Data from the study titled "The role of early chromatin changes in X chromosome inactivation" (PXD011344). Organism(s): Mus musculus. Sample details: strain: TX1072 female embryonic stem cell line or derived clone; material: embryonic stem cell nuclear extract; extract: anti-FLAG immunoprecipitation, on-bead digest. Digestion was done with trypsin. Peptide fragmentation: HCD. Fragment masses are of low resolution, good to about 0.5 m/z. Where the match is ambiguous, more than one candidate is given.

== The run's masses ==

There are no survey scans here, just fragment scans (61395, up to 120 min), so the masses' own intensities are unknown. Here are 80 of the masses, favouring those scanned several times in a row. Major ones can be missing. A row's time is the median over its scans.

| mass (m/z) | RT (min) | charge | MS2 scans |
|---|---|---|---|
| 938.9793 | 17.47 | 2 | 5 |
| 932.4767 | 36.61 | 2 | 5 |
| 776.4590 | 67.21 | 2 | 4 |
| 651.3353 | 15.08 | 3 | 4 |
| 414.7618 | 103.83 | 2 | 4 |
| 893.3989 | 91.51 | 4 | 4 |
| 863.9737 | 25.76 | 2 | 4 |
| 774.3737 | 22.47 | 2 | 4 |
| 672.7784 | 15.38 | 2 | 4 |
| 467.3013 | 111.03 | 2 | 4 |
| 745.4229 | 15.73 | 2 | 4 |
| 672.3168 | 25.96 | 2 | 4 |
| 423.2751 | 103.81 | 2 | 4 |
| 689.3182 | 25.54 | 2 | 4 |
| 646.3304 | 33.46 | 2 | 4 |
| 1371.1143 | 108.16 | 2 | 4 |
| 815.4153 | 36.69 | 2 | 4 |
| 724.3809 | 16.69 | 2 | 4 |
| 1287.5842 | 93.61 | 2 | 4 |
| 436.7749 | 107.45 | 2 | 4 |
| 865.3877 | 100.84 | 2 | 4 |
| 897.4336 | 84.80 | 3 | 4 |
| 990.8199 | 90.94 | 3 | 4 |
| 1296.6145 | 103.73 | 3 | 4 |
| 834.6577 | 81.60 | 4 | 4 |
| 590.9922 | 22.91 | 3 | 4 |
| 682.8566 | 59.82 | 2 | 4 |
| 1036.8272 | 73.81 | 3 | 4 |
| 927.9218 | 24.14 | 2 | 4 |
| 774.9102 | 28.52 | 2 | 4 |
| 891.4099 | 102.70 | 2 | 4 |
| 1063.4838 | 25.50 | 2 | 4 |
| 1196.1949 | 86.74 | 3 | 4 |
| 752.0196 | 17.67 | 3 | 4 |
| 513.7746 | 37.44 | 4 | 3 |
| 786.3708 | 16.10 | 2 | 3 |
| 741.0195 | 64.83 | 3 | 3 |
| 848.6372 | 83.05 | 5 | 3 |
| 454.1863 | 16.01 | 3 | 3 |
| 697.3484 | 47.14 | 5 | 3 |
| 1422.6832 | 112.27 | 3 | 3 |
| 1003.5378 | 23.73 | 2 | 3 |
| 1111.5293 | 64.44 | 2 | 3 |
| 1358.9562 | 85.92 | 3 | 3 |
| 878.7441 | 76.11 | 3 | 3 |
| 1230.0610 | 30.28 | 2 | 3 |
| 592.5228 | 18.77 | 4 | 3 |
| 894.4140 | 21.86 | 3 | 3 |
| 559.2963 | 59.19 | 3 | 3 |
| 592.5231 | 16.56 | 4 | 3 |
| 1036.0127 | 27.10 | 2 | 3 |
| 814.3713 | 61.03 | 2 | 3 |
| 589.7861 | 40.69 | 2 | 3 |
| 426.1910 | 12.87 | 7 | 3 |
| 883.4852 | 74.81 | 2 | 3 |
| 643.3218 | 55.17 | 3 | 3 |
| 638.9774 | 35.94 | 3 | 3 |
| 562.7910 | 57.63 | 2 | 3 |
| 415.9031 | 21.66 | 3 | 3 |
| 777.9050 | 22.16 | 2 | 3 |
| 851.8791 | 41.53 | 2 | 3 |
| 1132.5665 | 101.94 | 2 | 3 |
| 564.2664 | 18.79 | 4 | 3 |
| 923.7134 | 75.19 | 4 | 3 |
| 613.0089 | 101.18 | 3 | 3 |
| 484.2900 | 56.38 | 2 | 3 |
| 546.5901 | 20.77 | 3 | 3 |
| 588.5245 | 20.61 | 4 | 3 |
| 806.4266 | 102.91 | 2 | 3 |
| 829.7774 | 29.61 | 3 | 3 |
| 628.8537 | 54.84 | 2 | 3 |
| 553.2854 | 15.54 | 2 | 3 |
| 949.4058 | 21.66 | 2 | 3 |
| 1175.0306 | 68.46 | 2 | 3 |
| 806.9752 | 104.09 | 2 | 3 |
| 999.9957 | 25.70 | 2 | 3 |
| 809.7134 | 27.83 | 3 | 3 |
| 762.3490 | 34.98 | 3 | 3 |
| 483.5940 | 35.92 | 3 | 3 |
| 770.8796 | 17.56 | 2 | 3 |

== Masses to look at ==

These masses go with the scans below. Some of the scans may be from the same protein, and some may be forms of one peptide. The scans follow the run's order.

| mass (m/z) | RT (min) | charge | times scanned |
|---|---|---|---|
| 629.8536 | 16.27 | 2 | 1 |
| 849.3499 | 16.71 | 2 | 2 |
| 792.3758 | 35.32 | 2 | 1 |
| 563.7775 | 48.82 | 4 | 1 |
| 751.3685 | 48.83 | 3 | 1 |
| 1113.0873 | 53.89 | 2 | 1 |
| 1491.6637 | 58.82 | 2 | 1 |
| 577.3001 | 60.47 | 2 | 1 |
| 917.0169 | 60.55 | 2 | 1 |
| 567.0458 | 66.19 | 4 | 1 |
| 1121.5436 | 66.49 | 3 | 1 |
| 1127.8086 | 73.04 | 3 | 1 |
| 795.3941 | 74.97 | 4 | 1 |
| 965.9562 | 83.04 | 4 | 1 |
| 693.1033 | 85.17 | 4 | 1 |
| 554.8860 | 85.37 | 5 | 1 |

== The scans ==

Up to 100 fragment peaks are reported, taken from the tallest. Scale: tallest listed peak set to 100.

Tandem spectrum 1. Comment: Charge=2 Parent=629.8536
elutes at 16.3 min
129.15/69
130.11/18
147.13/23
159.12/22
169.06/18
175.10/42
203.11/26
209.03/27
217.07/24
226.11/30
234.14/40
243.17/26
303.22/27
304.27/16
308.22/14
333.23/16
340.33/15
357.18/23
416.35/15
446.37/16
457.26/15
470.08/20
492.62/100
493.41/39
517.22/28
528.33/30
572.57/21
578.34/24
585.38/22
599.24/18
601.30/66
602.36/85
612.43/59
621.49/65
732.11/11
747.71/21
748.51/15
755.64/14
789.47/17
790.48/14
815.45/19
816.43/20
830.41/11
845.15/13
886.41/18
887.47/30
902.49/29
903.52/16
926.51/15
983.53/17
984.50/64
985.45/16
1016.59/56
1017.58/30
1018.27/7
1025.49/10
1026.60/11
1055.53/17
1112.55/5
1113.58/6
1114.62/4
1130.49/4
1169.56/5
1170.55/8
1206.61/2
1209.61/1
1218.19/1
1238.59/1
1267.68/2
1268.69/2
Peak annotations: y1 at 147.13; y2 at 234.14; y3 at 333.23; y4 at 446.37; y7 at 789.47; y8 at 902.49; y9 at 1016.59; b2 at 243.17; b3 at 357.18; b5 at 585.38; b8 at 926.51; b9 at 1025.49; b10 at 1112.55; y1-H2O at 129.15; y2-NH3 at 217.07; y5-NH3 at 528.33; b2-NH3 at 226.11; y8 isotope at 903.52; y9 isotope at 1017.58
Possible identities:
#1 NKNLDEVLVSK (prob. 99%)

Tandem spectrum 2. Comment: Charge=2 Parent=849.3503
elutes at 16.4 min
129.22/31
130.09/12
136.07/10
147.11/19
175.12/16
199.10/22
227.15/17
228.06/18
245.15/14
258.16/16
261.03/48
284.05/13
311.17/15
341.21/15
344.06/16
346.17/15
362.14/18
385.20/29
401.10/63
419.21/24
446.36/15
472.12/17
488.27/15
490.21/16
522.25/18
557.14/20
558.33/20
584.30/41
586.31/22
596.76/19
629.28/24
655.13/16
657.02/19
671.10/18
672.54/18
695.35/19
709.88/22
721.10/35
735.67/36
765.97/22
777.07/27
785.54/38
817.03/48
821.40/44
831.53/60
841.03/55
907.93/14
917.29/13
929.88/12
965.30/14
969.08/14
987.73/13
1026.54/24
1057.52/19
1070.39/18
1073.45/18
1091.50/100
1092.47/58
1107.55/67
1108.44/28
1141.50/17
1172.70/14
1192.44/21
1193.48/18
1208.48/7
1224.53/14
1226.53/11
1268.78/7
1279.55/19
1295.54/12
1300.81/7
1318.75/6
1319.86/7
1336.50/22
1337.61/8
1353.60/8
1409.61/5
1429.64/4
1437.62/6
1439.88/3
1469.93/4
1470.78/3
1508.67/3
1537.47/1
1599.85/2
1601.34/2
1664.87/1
Peak annotations: y1 at 147.11; y3 at 385.20; y5 at 586.31; y8++ at 446.36; y10 at 1091.50; y11 at 1192.44; y11++ at 596.76; y12 at 1279.55; y13 at 1336.50; y14 at 1437.62; b2 at 261.03; b3 at 362.14; b4 at 419.21; y1-H2O at 129.22; y10-H2O at 1073.45; y13-H2O at 1318.75; b3-H2O at 344.06; b4-H2O at 401.10; b5-H2O at 488.27; b13-H2O at 1295.54; y10 isotope at 1092.47; y11 isotope at 1193.48; y13 isotope at 1337.61
Possible identities:
#1 (ac)-AM(ox)TGSTPCSSMSNHTK (prob. 95%)

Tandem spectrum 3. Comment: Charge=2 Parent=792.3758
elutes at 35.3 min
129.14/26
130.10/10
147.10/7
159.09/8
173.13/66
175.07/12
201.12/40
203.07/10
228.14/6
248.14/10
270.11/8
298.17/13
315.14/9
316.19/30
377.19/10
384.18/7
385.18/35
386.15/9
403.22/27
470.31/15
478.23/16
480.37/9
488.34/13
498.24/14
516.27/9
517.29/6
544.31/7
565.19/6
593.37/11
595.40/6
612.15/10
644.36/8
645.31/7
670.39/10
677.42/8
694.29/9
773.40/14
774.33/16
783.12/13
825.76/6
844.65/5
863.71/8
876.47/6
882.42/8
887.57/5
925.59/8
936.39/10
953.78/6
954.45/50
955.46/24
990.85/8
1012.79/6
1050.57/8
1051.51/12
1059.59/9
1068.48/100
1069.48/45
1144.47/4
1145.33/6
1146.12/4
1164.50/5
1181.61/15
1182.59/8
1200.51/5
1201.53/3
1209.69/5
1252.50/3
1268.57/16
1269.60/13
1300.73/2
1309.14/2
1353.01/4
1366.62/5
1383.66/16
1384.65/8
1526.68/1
Peak annotations: y1 at 147.10; y2 at 248.14; y3 at 377.19; y4 at 478.23; y6 at 694.29; y8 at 954.45; y9 at 1068.48; y10 at 1181.61; y11 at 1268.57; y12 at 1383.66; b2 at 201.12; b3 at 316.19; b4 at 403.22; b5 at 516.27; y1-H2O at 129.14; y6-NH3 at 677.42; y7-H2O at 773.40; y7-NH3 at 774.33; y8-H2O at 936.39; y9-H2O at 1050.57; y9-NH3 at 1051.51; y10-NH3 at 1164.50; y12-NH3 at 1366.62; b3-H2O at 298.17; b4-H2O at 385.18; b5-H2O at 498.24; a2 at 173.13; a5 at 488.34; b4-H2O isotope at 386.15; y8 isotope at 955.46; y9 isotope at 1069.48; y10 isotope at 1182.59; y11 isotope at 1269.60; y12 isotope at 1384.65
Possible identities:
#1 SLDSINYPSETETK (prob. 99%)

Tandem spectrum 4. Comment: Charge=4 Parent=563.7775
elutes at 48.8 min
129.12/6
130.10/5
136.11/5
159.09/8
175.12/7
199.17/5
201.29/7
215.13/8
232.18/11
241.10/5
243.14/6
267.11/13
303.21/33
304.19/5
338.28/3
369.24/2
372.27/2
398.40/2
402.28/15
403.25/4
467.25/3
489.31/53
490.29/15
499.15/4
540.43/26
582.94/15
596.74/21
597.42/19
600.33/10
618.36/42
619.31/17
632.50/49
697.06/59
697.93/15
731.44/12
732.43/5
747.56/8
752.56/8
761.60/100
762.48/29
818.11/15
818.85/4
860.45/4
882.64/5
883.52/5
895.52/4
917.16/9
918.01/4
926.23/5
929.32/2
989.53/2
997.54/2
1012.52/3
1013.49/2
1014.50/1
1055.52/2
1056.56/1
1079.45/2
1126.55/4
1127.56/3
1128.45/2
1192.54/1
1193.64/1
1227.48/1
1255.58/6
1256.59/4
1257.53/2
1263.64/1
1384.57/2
Peak annotations: y1 at 175.12; y2 at 232.18; y3 at 303.21; y4 at 402.28; y5 at 489.31; y6 at 618.36; y7 at 731.44; y8 at 860.45; y9 at 989.53; b2 at 267.11; b3 at 338.28; b4 at 467.25; b9++ at 540.43; b10 at 1192.54; b10++ at 596.74; b11 at 1263.64; b11++ at 632.50; b12++ at 697.06; b13++ at 761.60; b14++ at 818.11; b15++ at 882.64; b16++ at 926.23; y2-NH3 at 215.13; y6-H2O at 600.33; b13-H2O++ at 752.56; b16-H2O++ at 917.16; b15-H2O+++ or b15-NH3+++ at 582.94; y4 isotope at 403.25; y5 isotope at 490.29; y6 isotope at 619.31; y7 isotope at 732.43
Possible identities:
#1 HEAEVQRDNLAEELESVAGR (prob. 99%)

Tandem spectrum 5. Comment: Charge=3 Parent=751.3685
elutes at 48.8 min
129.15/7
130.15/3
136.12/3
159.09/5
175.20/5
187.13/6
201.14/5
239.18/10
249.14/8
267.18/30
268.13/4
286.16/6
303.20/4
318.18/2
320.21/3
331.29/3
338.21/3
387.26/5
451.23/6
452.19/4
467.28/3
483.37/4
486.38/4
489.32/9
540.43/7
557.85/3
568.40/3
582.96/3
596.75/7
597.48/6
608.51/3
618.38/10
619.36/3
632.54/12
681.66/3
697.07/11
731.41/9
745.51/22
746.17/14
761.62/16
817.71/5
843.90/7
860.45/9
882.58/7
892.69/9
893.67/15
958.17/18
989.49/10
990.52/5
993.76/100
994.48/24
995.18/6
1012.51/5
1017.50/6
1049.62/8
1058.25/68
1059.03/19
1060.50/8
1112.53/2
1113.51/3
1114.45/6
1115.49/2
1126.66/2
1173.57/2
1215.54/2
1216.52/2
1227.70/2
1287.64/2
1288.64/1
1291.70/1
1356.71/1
The same neutral mass as scan 4, in a different charge state and at about the same time. The peaks in common include that scan's b15++, y1, y3, y5, y6, y7, y8 and y9.
Peak annotations: y1 at 175.20; y3 at 303.20; y5 at 489.32; y6 at 618.38; y7 at 731.41; y8 at 860.45; y9 at 989.49; y10 at 1060.50; y11 at 1173.57; y12 at 1287.64; y15++ at 843.90; y16++ at 893.67; y17++ at 958.17; y18++ at 993.76; y19++ at 1058.25; b2 at 267.18; b3 at 338.21; b4 at 467.28; b8++ at 483.37; b9++ at 540.43; b10++ at 596.75; b11++ at 632.54; b12++ at 697.07; b13++ at 761.62; b15++ at 882.58; y3-NH3 at 286.16; b2-H2O at 249.14; b3-H2O at 320.21; a2 at 239.18; p-H2O+++ at 745.51; y6 isotope at 619.36; y9 isotope at 990.52; y12 isotope at 1288.64
Possible identities:
#1 HEAEVQRDNLAEELESVAGR (prob. 99%)

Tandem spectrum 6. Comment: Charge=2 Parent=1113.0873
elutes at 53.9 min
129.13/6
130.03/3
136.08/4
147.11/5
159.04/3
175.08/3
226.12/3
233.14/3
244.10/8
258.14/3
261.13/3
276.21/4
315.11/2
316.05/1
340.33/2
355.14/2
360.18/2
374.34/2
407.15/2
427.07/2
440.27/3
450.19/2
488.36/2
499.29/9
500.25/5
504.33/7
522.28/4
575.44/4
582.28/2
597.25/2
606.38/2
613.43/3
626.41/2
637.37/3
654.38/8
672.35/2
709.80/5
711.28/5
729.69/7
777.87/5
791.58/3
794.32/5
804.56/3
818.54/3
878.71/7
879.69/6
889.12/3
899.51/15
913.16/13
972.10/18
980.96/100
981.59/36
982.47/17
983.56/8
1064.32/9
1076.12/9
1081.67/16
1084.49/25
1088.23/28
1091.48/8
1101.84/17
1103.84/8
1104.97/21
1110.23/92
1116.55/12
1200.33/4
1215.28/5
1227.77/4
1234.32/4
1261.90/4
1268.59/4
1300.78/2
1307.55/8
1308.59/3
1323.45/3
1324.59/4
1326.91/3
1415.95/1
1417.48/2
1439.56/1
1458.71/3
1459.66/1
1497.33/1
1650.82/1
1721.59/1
Peak annotations: y1 at 147.11; y2 at 244.10; y3 at 407.15; y4 at 504.33; y5 at 575.44; y7 at 791.58; y10 at 1116.55; b7 at 711.28; b9 at 899.51; b16 at 1650.82; y1-H2O at 129.13; y2-H2O at 226.12; b11-H2O at 1091.48; a5 at 499.29; a11 at 1081.67; p-NH3++ at 1104.97; Y immonium at 136.08
Possible identities:
#1 ARTPTLASTPIPPMSEAPYPK (prob. 90%)

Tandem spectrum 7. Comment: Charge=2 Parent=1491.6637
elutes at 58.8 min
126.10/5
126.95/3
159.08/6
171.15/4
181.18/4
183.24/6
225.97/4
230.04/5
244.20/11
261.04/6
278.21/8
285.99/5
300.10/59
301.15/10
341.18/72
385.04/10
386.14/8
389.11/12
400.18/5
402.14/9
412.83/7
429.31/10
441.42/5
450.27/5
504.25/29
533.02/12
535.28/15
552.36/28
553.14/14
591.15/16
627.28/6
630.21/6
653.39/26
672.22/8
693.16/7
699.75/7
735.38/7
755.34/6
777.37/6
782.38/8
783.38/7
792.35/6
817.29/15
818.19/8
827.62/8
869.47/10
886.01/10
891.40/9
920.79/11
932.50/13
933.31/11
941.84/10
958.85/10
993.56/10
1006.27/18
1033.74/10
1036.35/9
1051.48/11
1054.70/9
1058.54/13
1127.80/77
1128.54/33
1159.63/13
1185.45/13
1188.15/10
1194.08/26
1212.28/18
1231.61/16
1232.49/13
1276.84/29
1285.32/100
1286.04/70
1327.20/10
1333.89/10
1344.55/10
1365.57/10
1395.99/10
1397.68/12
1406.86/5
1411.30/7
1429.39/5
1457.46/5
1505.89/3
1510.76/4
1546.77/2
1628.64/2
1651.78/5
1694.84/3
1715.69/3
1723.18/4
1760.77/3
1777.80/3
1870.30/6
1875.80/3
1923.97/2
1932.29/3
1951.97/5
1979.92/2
Peak annotations: y2 at 244.20; y3 at 341.18; y5 at 552.36; y6 at 653.39; y7 at 782.38; y8 at 869.47; y12 at 1231.61; y14++ at 755.34; y19++ at 1033.74; y23++ at 1285.32; b3 at 300.10; b12 at 1344.55; y5-NH3 at 535.28; y17-H2O++ at 932.50; a2 at 159.08; y12 isotope at 1232.49
Possible identities:
#1 ADLIPYQDSPEDQDYSSTSSETPNPPK as its M+1 isotope (prob. 95%)

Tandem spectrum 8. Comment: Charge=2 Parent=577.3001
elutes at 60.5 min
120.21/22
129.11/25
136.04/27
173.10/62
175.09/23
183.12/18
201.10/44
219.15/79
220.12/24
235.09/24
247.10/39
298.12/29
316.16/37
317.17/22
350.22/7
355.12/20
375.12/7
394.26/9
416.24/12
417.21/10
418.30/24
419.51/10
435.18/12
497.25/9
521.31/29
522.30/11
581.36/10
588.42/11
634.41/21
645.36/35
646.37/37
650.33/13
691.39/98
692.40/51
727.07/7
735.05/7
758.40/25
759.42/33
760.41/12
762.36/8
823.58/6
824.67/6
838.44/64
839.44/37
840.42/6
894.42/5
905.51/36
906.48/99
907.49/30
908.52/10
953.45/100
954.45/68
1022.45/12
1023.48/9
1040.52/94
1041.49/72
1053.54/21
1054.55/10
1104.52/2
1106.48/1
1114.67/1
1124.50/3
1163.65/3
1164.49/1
Peak annotations: y4 at 418.30; y5 at 521.31; y6 at 634.41; y7 at 691.39; y8 at 838.44; y9 at 953.45; y10 at 1040.52; b2 at 201.10; b3 at 316.16; b9 at 894.42; y1-H2O at 129.11; y10-H2O at 1022.45; b2-H2O at 183.12; b3-H2O at 298.12; a2 at 173.10; a4 at 435.18; F immonium at 120.21; y5 isotope at 522.30; y7 isotope at 692.40; y8 isotope at 839.44; y9 isotope at 954.45; y10 isotope at 1041.49
Possible identities:
#1 LSDFGLCTGLK (prob. 99%)

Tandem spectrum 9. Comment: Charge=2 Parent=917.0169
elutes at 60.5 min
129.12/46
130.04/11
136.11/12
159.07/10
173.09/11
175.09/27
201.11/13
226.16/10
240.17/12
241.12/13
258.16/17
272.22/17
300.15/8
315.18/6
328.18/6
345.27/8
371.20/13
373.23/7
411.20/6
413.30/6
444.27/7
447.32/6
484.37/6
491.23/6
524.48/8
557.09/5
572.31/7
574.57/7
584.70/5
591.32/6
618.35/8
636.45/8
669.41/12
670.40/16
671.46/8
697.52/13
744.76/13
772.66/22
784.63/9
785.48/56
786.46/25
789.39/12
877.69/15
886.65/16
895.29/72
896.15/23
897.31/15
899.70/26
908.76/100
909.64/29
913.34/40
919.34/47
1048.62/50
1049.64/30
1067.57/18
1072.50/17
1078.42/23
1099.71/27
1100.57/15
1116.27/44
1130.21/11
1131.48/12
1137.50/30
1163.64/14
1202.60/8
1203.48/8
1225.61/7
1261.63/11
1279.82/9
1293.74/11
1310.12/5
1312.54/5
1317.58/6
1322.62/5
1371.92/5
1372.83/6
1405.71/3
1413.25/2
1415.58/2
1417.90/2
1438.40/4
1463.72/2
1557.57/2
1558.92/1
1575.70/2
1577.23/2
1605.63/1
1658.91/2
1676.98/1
Peak annotations: y1 at 175.09; y3 at 345.27; y4 at 444.27; y5 at 572.31; y7 at 772.66; y9 at 1048.62; y10 at 1163.64; y12 at 1405.71; b2 at 258.16; b3 at 371.20; b6 at 670.40; b7 at 785.48; b11 at 1261.63; b15 at 1658.91; y3-NH3 at 328.18; y14-NH3 at 1558.92; b2-H2O at 240.17; b2-NH3 at 241.12; b4-NH3 at 411.20; b10-NH3 at 1131.48; b12-NH3 at 1372.83; b6 isotope at 671.46; b7 isotope at 786.46; y9 isotope at 1049.64
Possible identities:
#1 TRLGLEDFESLKVIGR (prob. 99%)

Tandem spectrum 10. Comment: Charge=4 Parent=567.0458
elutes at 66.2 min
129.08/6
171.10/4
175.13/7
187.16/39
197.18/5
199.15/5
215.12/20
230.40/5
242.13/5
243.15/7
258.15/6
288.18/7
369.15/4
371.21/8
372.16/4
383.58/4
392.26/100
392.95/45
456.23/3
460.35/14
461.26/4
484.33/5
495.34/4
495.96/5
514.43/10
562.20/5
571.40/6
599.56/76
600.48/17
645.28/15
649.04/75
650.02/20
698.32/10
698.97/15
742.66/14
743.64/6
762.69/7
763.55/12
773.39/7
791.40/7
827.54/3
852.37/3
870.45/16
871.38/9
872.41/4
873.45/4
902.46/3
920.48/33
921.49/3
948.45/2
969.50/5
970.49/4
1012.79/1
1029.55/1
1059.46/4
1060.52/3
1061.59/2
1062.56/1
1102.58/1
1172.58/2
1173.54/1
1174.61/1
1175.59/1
Peak annotations: y1 at 175.13; y3 at 392.95; y3++ at 197.18; y6++ at 392.26; y8++ at 514.43; y10++ at 599.56; y11++ at 649.04; y12++ at 698.32; b2 at 129.08; b3 at 242.13; b4 at 371.21; b5 at 484.33; b8 at 870.45; b9 at 969.50; b8-H2O at 852.37; b8 isotope at 871.38; b9 isotope at 970.49
Possible identities:
#1 AGLELEQEVVGLEDPRHFAR (prob. 99%)

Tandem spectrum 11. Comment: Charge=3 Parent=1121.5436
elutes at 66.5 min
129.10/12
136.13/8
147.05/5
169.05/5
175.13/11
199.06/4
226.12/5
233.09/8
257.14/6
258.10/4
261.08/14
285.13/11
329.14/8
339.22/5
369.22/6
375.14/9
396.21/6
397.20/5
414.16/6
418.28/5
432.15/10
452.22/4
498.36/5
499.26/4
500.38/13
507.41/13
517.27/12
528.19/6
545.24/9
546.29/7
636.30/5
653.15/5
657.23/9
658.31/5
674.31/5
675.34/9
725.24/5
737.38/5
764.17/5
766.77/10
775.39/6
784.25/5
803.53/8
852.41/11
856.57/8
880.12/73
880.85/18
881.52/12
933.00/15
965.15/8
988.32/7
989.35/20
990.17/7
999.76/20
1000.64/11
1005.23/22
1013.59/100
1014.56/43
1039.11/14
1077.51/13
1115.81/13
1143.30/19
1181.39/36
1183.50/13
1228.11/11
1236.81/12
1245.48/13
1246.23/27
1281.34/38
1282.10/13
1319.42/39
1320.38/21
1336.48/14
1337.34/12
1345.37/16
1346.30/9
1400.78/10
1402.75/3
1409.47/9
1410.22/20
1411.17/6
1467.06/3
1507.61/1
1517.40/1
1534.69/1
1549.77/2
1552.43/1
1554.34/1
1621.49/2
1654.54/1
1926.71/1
Peak annotations: y1 at 147.05; y4 at 418.28; y6 at 675.34; y7 at 803.53; y9 at 1013.59; y9++ at 507.41; y11 at 1183.50; y17++ at 933.00; y18++ at 989.35; y19++ at 1039.11; y22++ at 1181.39; y23++ at 1245.48; y24++ at 1281.34; y25++ at 1345.37; b2 at 261.08; b3 at 375.14; b4 at 432.15; b5 at 545.24; b6 at 674.31; y1-H2O at 129.10; y23-H2O++ at 1236.81; b4-H2O at 414.16; b7-H2O at 784.25; a2 at 233.09; a5 at 517.27; b6-NH3 or y6-H2O at 657.23; b26++ or y26++ at 1409.47; p-H2O+++ at 1115.81; y9 isotope at 1014.56
Possible identities:
#1 MENGLEQAEGQVVLHGDEDQGIPLQEQGTLK (prob. 99%)

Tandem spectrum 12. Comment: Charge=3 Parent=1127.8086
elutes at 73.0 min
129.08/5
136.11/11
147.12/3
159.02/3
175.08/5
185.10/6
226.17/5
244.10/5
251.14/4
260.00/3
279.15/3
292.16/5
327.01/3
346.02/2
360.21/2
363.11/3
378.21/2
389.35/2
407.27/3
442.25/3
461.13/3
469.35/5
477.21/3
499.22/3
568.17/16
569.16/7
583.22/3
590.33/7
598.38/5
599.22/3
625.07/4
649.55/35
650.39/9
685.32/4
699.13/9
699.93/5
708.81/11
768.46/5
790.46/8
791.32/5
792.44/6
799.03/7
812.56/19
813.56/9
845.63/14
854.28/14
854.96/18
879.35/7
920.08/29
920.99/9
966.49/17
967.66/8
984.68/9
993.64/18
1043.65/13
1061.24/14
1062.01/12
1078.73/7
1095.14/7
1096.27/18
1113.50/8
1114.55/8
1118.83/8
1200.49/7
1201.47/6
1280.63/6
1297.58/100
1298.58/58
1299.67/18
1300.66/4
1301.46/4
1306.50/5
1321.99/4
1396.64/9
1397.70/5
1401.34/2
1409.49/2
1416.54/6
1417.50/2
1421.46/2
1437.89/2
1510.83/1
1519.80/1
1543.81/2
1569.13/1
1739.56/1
Peak annotations: y1 at 175.08; y3 at 363.11; y4 at 477.21; y5 at 590.33; y7 at 792.44; y8 at 879.35; y9 at 966.49; y10 at 1113.50; y11 at 1200.49; y12 at 1297.58; y12++ at 649.55; y13++ at 699.13; y14 at 1543.81; b2 at 244.10; b4 at 469.35; b5 at 598.38; b12 at 1416.54; b12++ at 708.81; b13++ at 790.46; b14++ at 854.28; b15++ at 920.08; b16++ at 993.64; y12-NH3 at 1280.63; a1 at 129.08; y13 or b24++ at 1396.64; Y immonium at 136.11; y9 isotope at 967.66; y11 isotope at 1201.47; y12 isotope at 1298.58; b12 isotope at 1417.50
Possible identities:
#1 RSPQENEDDDDDYQMFVPSFSSSDLNSTR (prob. 99%)

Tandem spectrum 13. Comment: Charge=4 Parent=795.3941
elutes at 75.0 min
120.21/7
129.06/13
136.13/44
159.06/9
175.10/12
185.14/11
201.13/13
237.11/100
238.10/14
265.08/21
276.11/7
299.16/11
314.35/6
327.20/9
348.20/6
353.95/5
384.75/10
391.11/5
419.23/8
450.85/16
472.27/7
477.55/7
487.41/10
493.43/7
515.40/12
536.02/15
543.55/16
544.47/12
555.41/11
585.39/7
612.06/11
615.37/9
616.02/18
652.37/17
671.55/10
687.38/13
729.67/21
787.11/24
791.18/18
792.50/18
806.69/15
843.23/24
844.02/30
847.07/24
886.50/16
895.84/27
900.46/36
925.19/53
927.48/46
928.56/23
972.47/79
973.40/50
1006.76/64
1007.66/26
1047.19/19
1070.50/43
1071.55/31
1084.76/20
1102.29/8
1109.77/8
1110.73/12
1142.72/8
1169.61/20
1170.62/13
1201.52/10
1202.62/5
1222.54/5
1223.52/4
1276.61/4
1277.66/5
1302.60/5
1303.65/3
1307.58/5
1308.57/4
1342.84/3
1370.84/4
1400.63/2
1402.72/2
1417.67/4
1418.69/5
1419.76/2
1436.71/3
Peak annotations: y1 at 175.10; y3++ at 201.13; y4 at 515.40; y5 at 652.37; y7 at 886.50; y8++ at 487.41; y10 at 1201.52; y11 at 1302.60; y12 at 1417.67; y14++ at 847.07; y22++ at 1342.84; y22+++ at 895.84; y24+++ at 972.47; b2 at 265.08; b11++ at 687.38; b17++ at 1047.19; b21+++ at 843.23; y19-H2O++ at 1169.61; b3-H2O at 348.20; a2 at 237.11; p-H2O++++ at 791.18; F immonium at 120.21; Y immonium at 136.13; y10 isotope at 1202.62; y11 isotope at 1303.65; y12 isotope at 1418.69
Possible identities:
#1 TYTETINHHYLLFQDTDLSSFHNLLR (prob. 99%)

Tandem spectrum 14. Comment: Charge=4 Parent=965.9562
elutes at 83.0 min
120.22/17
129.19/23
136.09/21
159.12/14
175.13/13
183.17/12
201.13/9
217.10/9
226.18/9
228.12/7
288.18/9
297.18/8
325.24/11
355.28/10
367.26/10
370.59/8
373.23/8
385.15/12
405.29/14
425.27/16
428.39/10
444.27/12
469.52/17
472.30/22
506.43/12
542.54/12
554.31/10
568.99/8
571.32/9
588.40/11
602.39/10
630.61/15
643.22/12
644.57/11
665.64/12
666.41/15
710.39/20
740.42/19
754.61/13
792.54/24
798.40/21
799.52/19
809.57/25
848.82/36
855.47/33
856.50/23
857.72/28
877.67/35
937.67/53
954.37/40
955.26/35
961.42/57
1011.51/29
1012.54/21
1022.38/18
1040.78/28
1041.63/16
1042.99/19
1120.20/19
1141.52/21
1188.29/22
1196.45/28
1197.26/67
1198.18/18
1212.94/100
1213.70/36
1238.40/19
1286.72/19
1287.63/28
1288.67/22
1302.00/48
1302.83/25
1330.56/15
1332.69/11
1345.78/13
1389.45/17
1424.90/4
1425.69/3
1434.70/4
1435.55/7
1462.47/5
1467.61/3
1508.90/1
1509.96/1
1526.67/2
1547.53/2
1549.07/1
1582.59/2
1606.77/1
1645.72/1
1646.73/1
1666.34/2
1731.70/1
Peak annotations: no ion series assigned
Possible identities: unidentified

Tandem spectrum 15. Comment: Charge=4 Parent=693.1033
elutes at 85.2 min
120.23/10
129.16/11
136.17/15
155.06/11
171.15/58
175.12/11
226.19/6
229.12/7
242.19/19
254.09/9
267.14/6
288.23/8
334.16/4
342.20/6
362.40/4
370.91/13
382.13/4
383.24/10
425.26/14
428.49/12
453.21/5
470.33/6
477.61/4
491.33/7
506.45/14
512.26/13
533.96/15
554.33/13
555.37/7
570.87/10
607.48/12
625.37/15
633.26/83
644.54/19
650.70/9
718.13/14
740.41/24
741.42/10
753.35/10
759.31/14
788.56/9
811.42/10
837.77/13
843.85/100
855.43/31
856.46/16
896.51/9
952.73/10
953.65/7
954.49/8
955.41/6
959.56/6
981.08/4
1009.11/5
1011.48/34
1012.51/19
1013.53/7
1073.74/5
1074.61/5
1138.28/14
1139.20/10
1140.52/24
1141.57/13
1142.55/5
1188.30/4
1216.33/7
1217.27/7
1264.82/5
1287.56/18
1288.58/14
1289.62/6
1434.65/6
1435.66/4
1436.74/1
Peak annotations: y1 at 175.12; y2 at 288.23; y3 at 425.26; y4 at 554.33; y5 at 740.41; y5++ at 370.91; y6 at 855.43; y6++ at 428.49; y7 at 954.49; y8 at 1011.48; y8++ at 506.45; y9 at 1140.52; y9++ at 570.87; y10 at 1287.56; y10++ at 644.54; y11 at 1434.65; y11++ at 718.13; y15++ at 952.73; y16++ at 1009.11; y17++ at 1073.74; y18++ at 1138.28; y18+++ at 759.31; y20++ at 1216.33; y20+++ at 811.42; y21++ at 1264.82; y21+++ at 843.85; b2 at 171.15; b3 at 242.19; b8 at 753.35; F immonium at 120.23; y5 isotope at 741.42; y6 isotope at 856.46; y7 isotope at 955.41; y8 isotope at 1012.51; y9 isotope at 1141.57; y10 isotope at 1288.58; y11 isotope at 1435.66
Possible identities:
#1 IGAPGVEEIKNNLFFEGVDWEHIR (prob. 99%)

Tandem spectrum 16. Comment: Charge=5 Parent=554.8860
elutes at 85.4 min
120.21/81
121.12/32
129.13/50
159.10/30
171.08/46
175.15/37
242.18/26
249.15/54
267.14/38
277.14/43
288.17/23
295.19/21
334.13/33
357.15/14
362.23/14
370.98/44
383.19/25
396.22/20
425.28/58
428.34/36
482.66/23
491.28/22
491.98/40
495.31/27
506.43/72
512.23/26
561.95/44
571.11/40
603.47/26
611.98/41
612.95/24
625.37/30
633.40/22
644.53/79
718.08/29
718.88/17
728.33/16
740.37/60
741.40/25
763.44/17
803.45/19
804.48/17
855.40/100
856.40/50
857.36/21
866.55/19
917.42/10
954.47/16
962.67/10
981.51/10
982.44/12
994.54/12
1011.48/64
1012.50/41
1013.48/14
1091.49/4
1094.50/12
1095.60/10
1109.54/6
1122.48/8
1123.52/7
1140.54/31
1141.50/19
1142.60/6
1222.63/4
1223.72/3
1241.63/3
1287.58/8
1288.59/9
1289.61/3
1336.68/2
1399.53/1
Peak annotations: y1 at 175.15; y2 at 288.17; y3 at 425.28; y5 at 740.37; y5++ at 370.98; y6 at 855.40; y6++ at 428.34; y7 at 954.47; y8 at 1011.48; y8++ at 506.43; y9 at 1140.54; y10 at 1287.58; y10++ at 644.53; y11++ at 718.08; b2 at 171.08; b3 at 242.18; b5 at 396.22; b6 at 495.31; b9 at 866.55; b10 at 994.54; b12 at 1222.63; b12++ at 611.98; b22++ at 1241.63; y9-H2O at 1122.48; b11-NH3 at 1091.49; F immonium at 120.21; W immonium at 159.10; y5 isotope at 741.40; y6 isotope at 856.40; y8 isotope at 1012.50; y9 isotope at 1141.50; b12 isotope at 1223.72
Possible identities:
#1 IGAPGVEEIKNNLFFEGVDWEHIR as its M+1 isotope (prob. 95%)

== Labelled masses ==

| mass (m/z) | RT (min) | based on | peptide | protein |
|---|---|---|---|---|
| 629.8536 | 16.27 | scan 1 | NKNLDEVLVSK | a variant or close relative of Rex2 |
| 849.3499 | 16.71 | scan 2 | (ac)-AM(ox)TGSTPCSSMSNHTK | Stk38 |
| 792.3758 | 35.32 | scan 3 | SLDSINYPSETETK | Plekhg1 |
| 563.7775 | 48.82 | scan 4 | HEAEVQRDNLAEELESVAGR | Nes |
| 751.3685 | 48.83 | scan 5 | HEAEVQRDNLAEELESVAGR | Nes |
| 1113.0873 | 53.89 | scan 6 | ARTPTLASTPIPPMSEAPYPK | Nes |
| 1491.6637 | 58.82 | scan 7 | ADLIPYQDSPEDQDYSSTSSETPNPPK as its M+1 isotope | Gtf3c2 |
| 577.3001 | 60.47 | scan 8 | LSDFGLCTGLK | Stk38 (or a close relative) |
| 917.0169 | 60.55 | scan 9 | TRLGLEDFESLKVIGR | Stk38 |
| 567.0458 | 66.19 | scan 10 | AGLELEQEVVGLEDPRHFAR | Nes |
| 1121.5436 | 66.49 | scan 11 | MENGLEQAEGQVVLHGDEDQGIPLQEQGTLK | Nes |
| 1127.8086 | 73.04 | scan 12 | RSPQENEDDDDDYQMFVPSFSSSDLNSTR | Plekhg1 |
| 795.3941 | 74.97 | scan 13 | TYTETINHHYLLFQDTDLSSFHNLLR | Gtf3c2 |
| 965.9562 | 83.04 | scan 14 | not assigned | - |
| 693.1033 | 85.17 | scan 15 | IGAPGVEEIKNNLFFEGVDWEHIR | Stk38 |
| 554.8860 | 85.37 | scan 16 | IGAPGVEEIKNNLFFEGVDWEHIR as its M+1 isotope | Stk38 |

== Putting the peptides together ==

- Scans 2, 8, 9, 15 and 16: 4 peptides of Serine/threonine-protein kinase 38 (Stk38, Q91VJ4). These scans cover residues 2-17, 82-97, 228-238 and 368-391 of its 465 residues. 1 of the peptides could also come from a close relative.
- Scans 3 and 12: 2 peptides of Pleckstrin homology domain containing, family G (with RhoGef domain) member 1 (Plekhg1, A0A5F8MPP0). These scans cover residues 625-653 and 1278-1291 of its 1465 residues.
- Scans 4, 5, 6, 10 and 11: 4 peptides of Nestin (Nes, Q6P5H2). These scans cover residues 75-94, 381-401, 1354-1373 and 1801-1831 of its 1864 residues.
- Scans 7 and 13: 2 peptides of General transcription factor 3C polypeptide 2 (Gtf3c2, Q8BL74). These scans cover residues 753-779 and 782-807 of its 907 residues.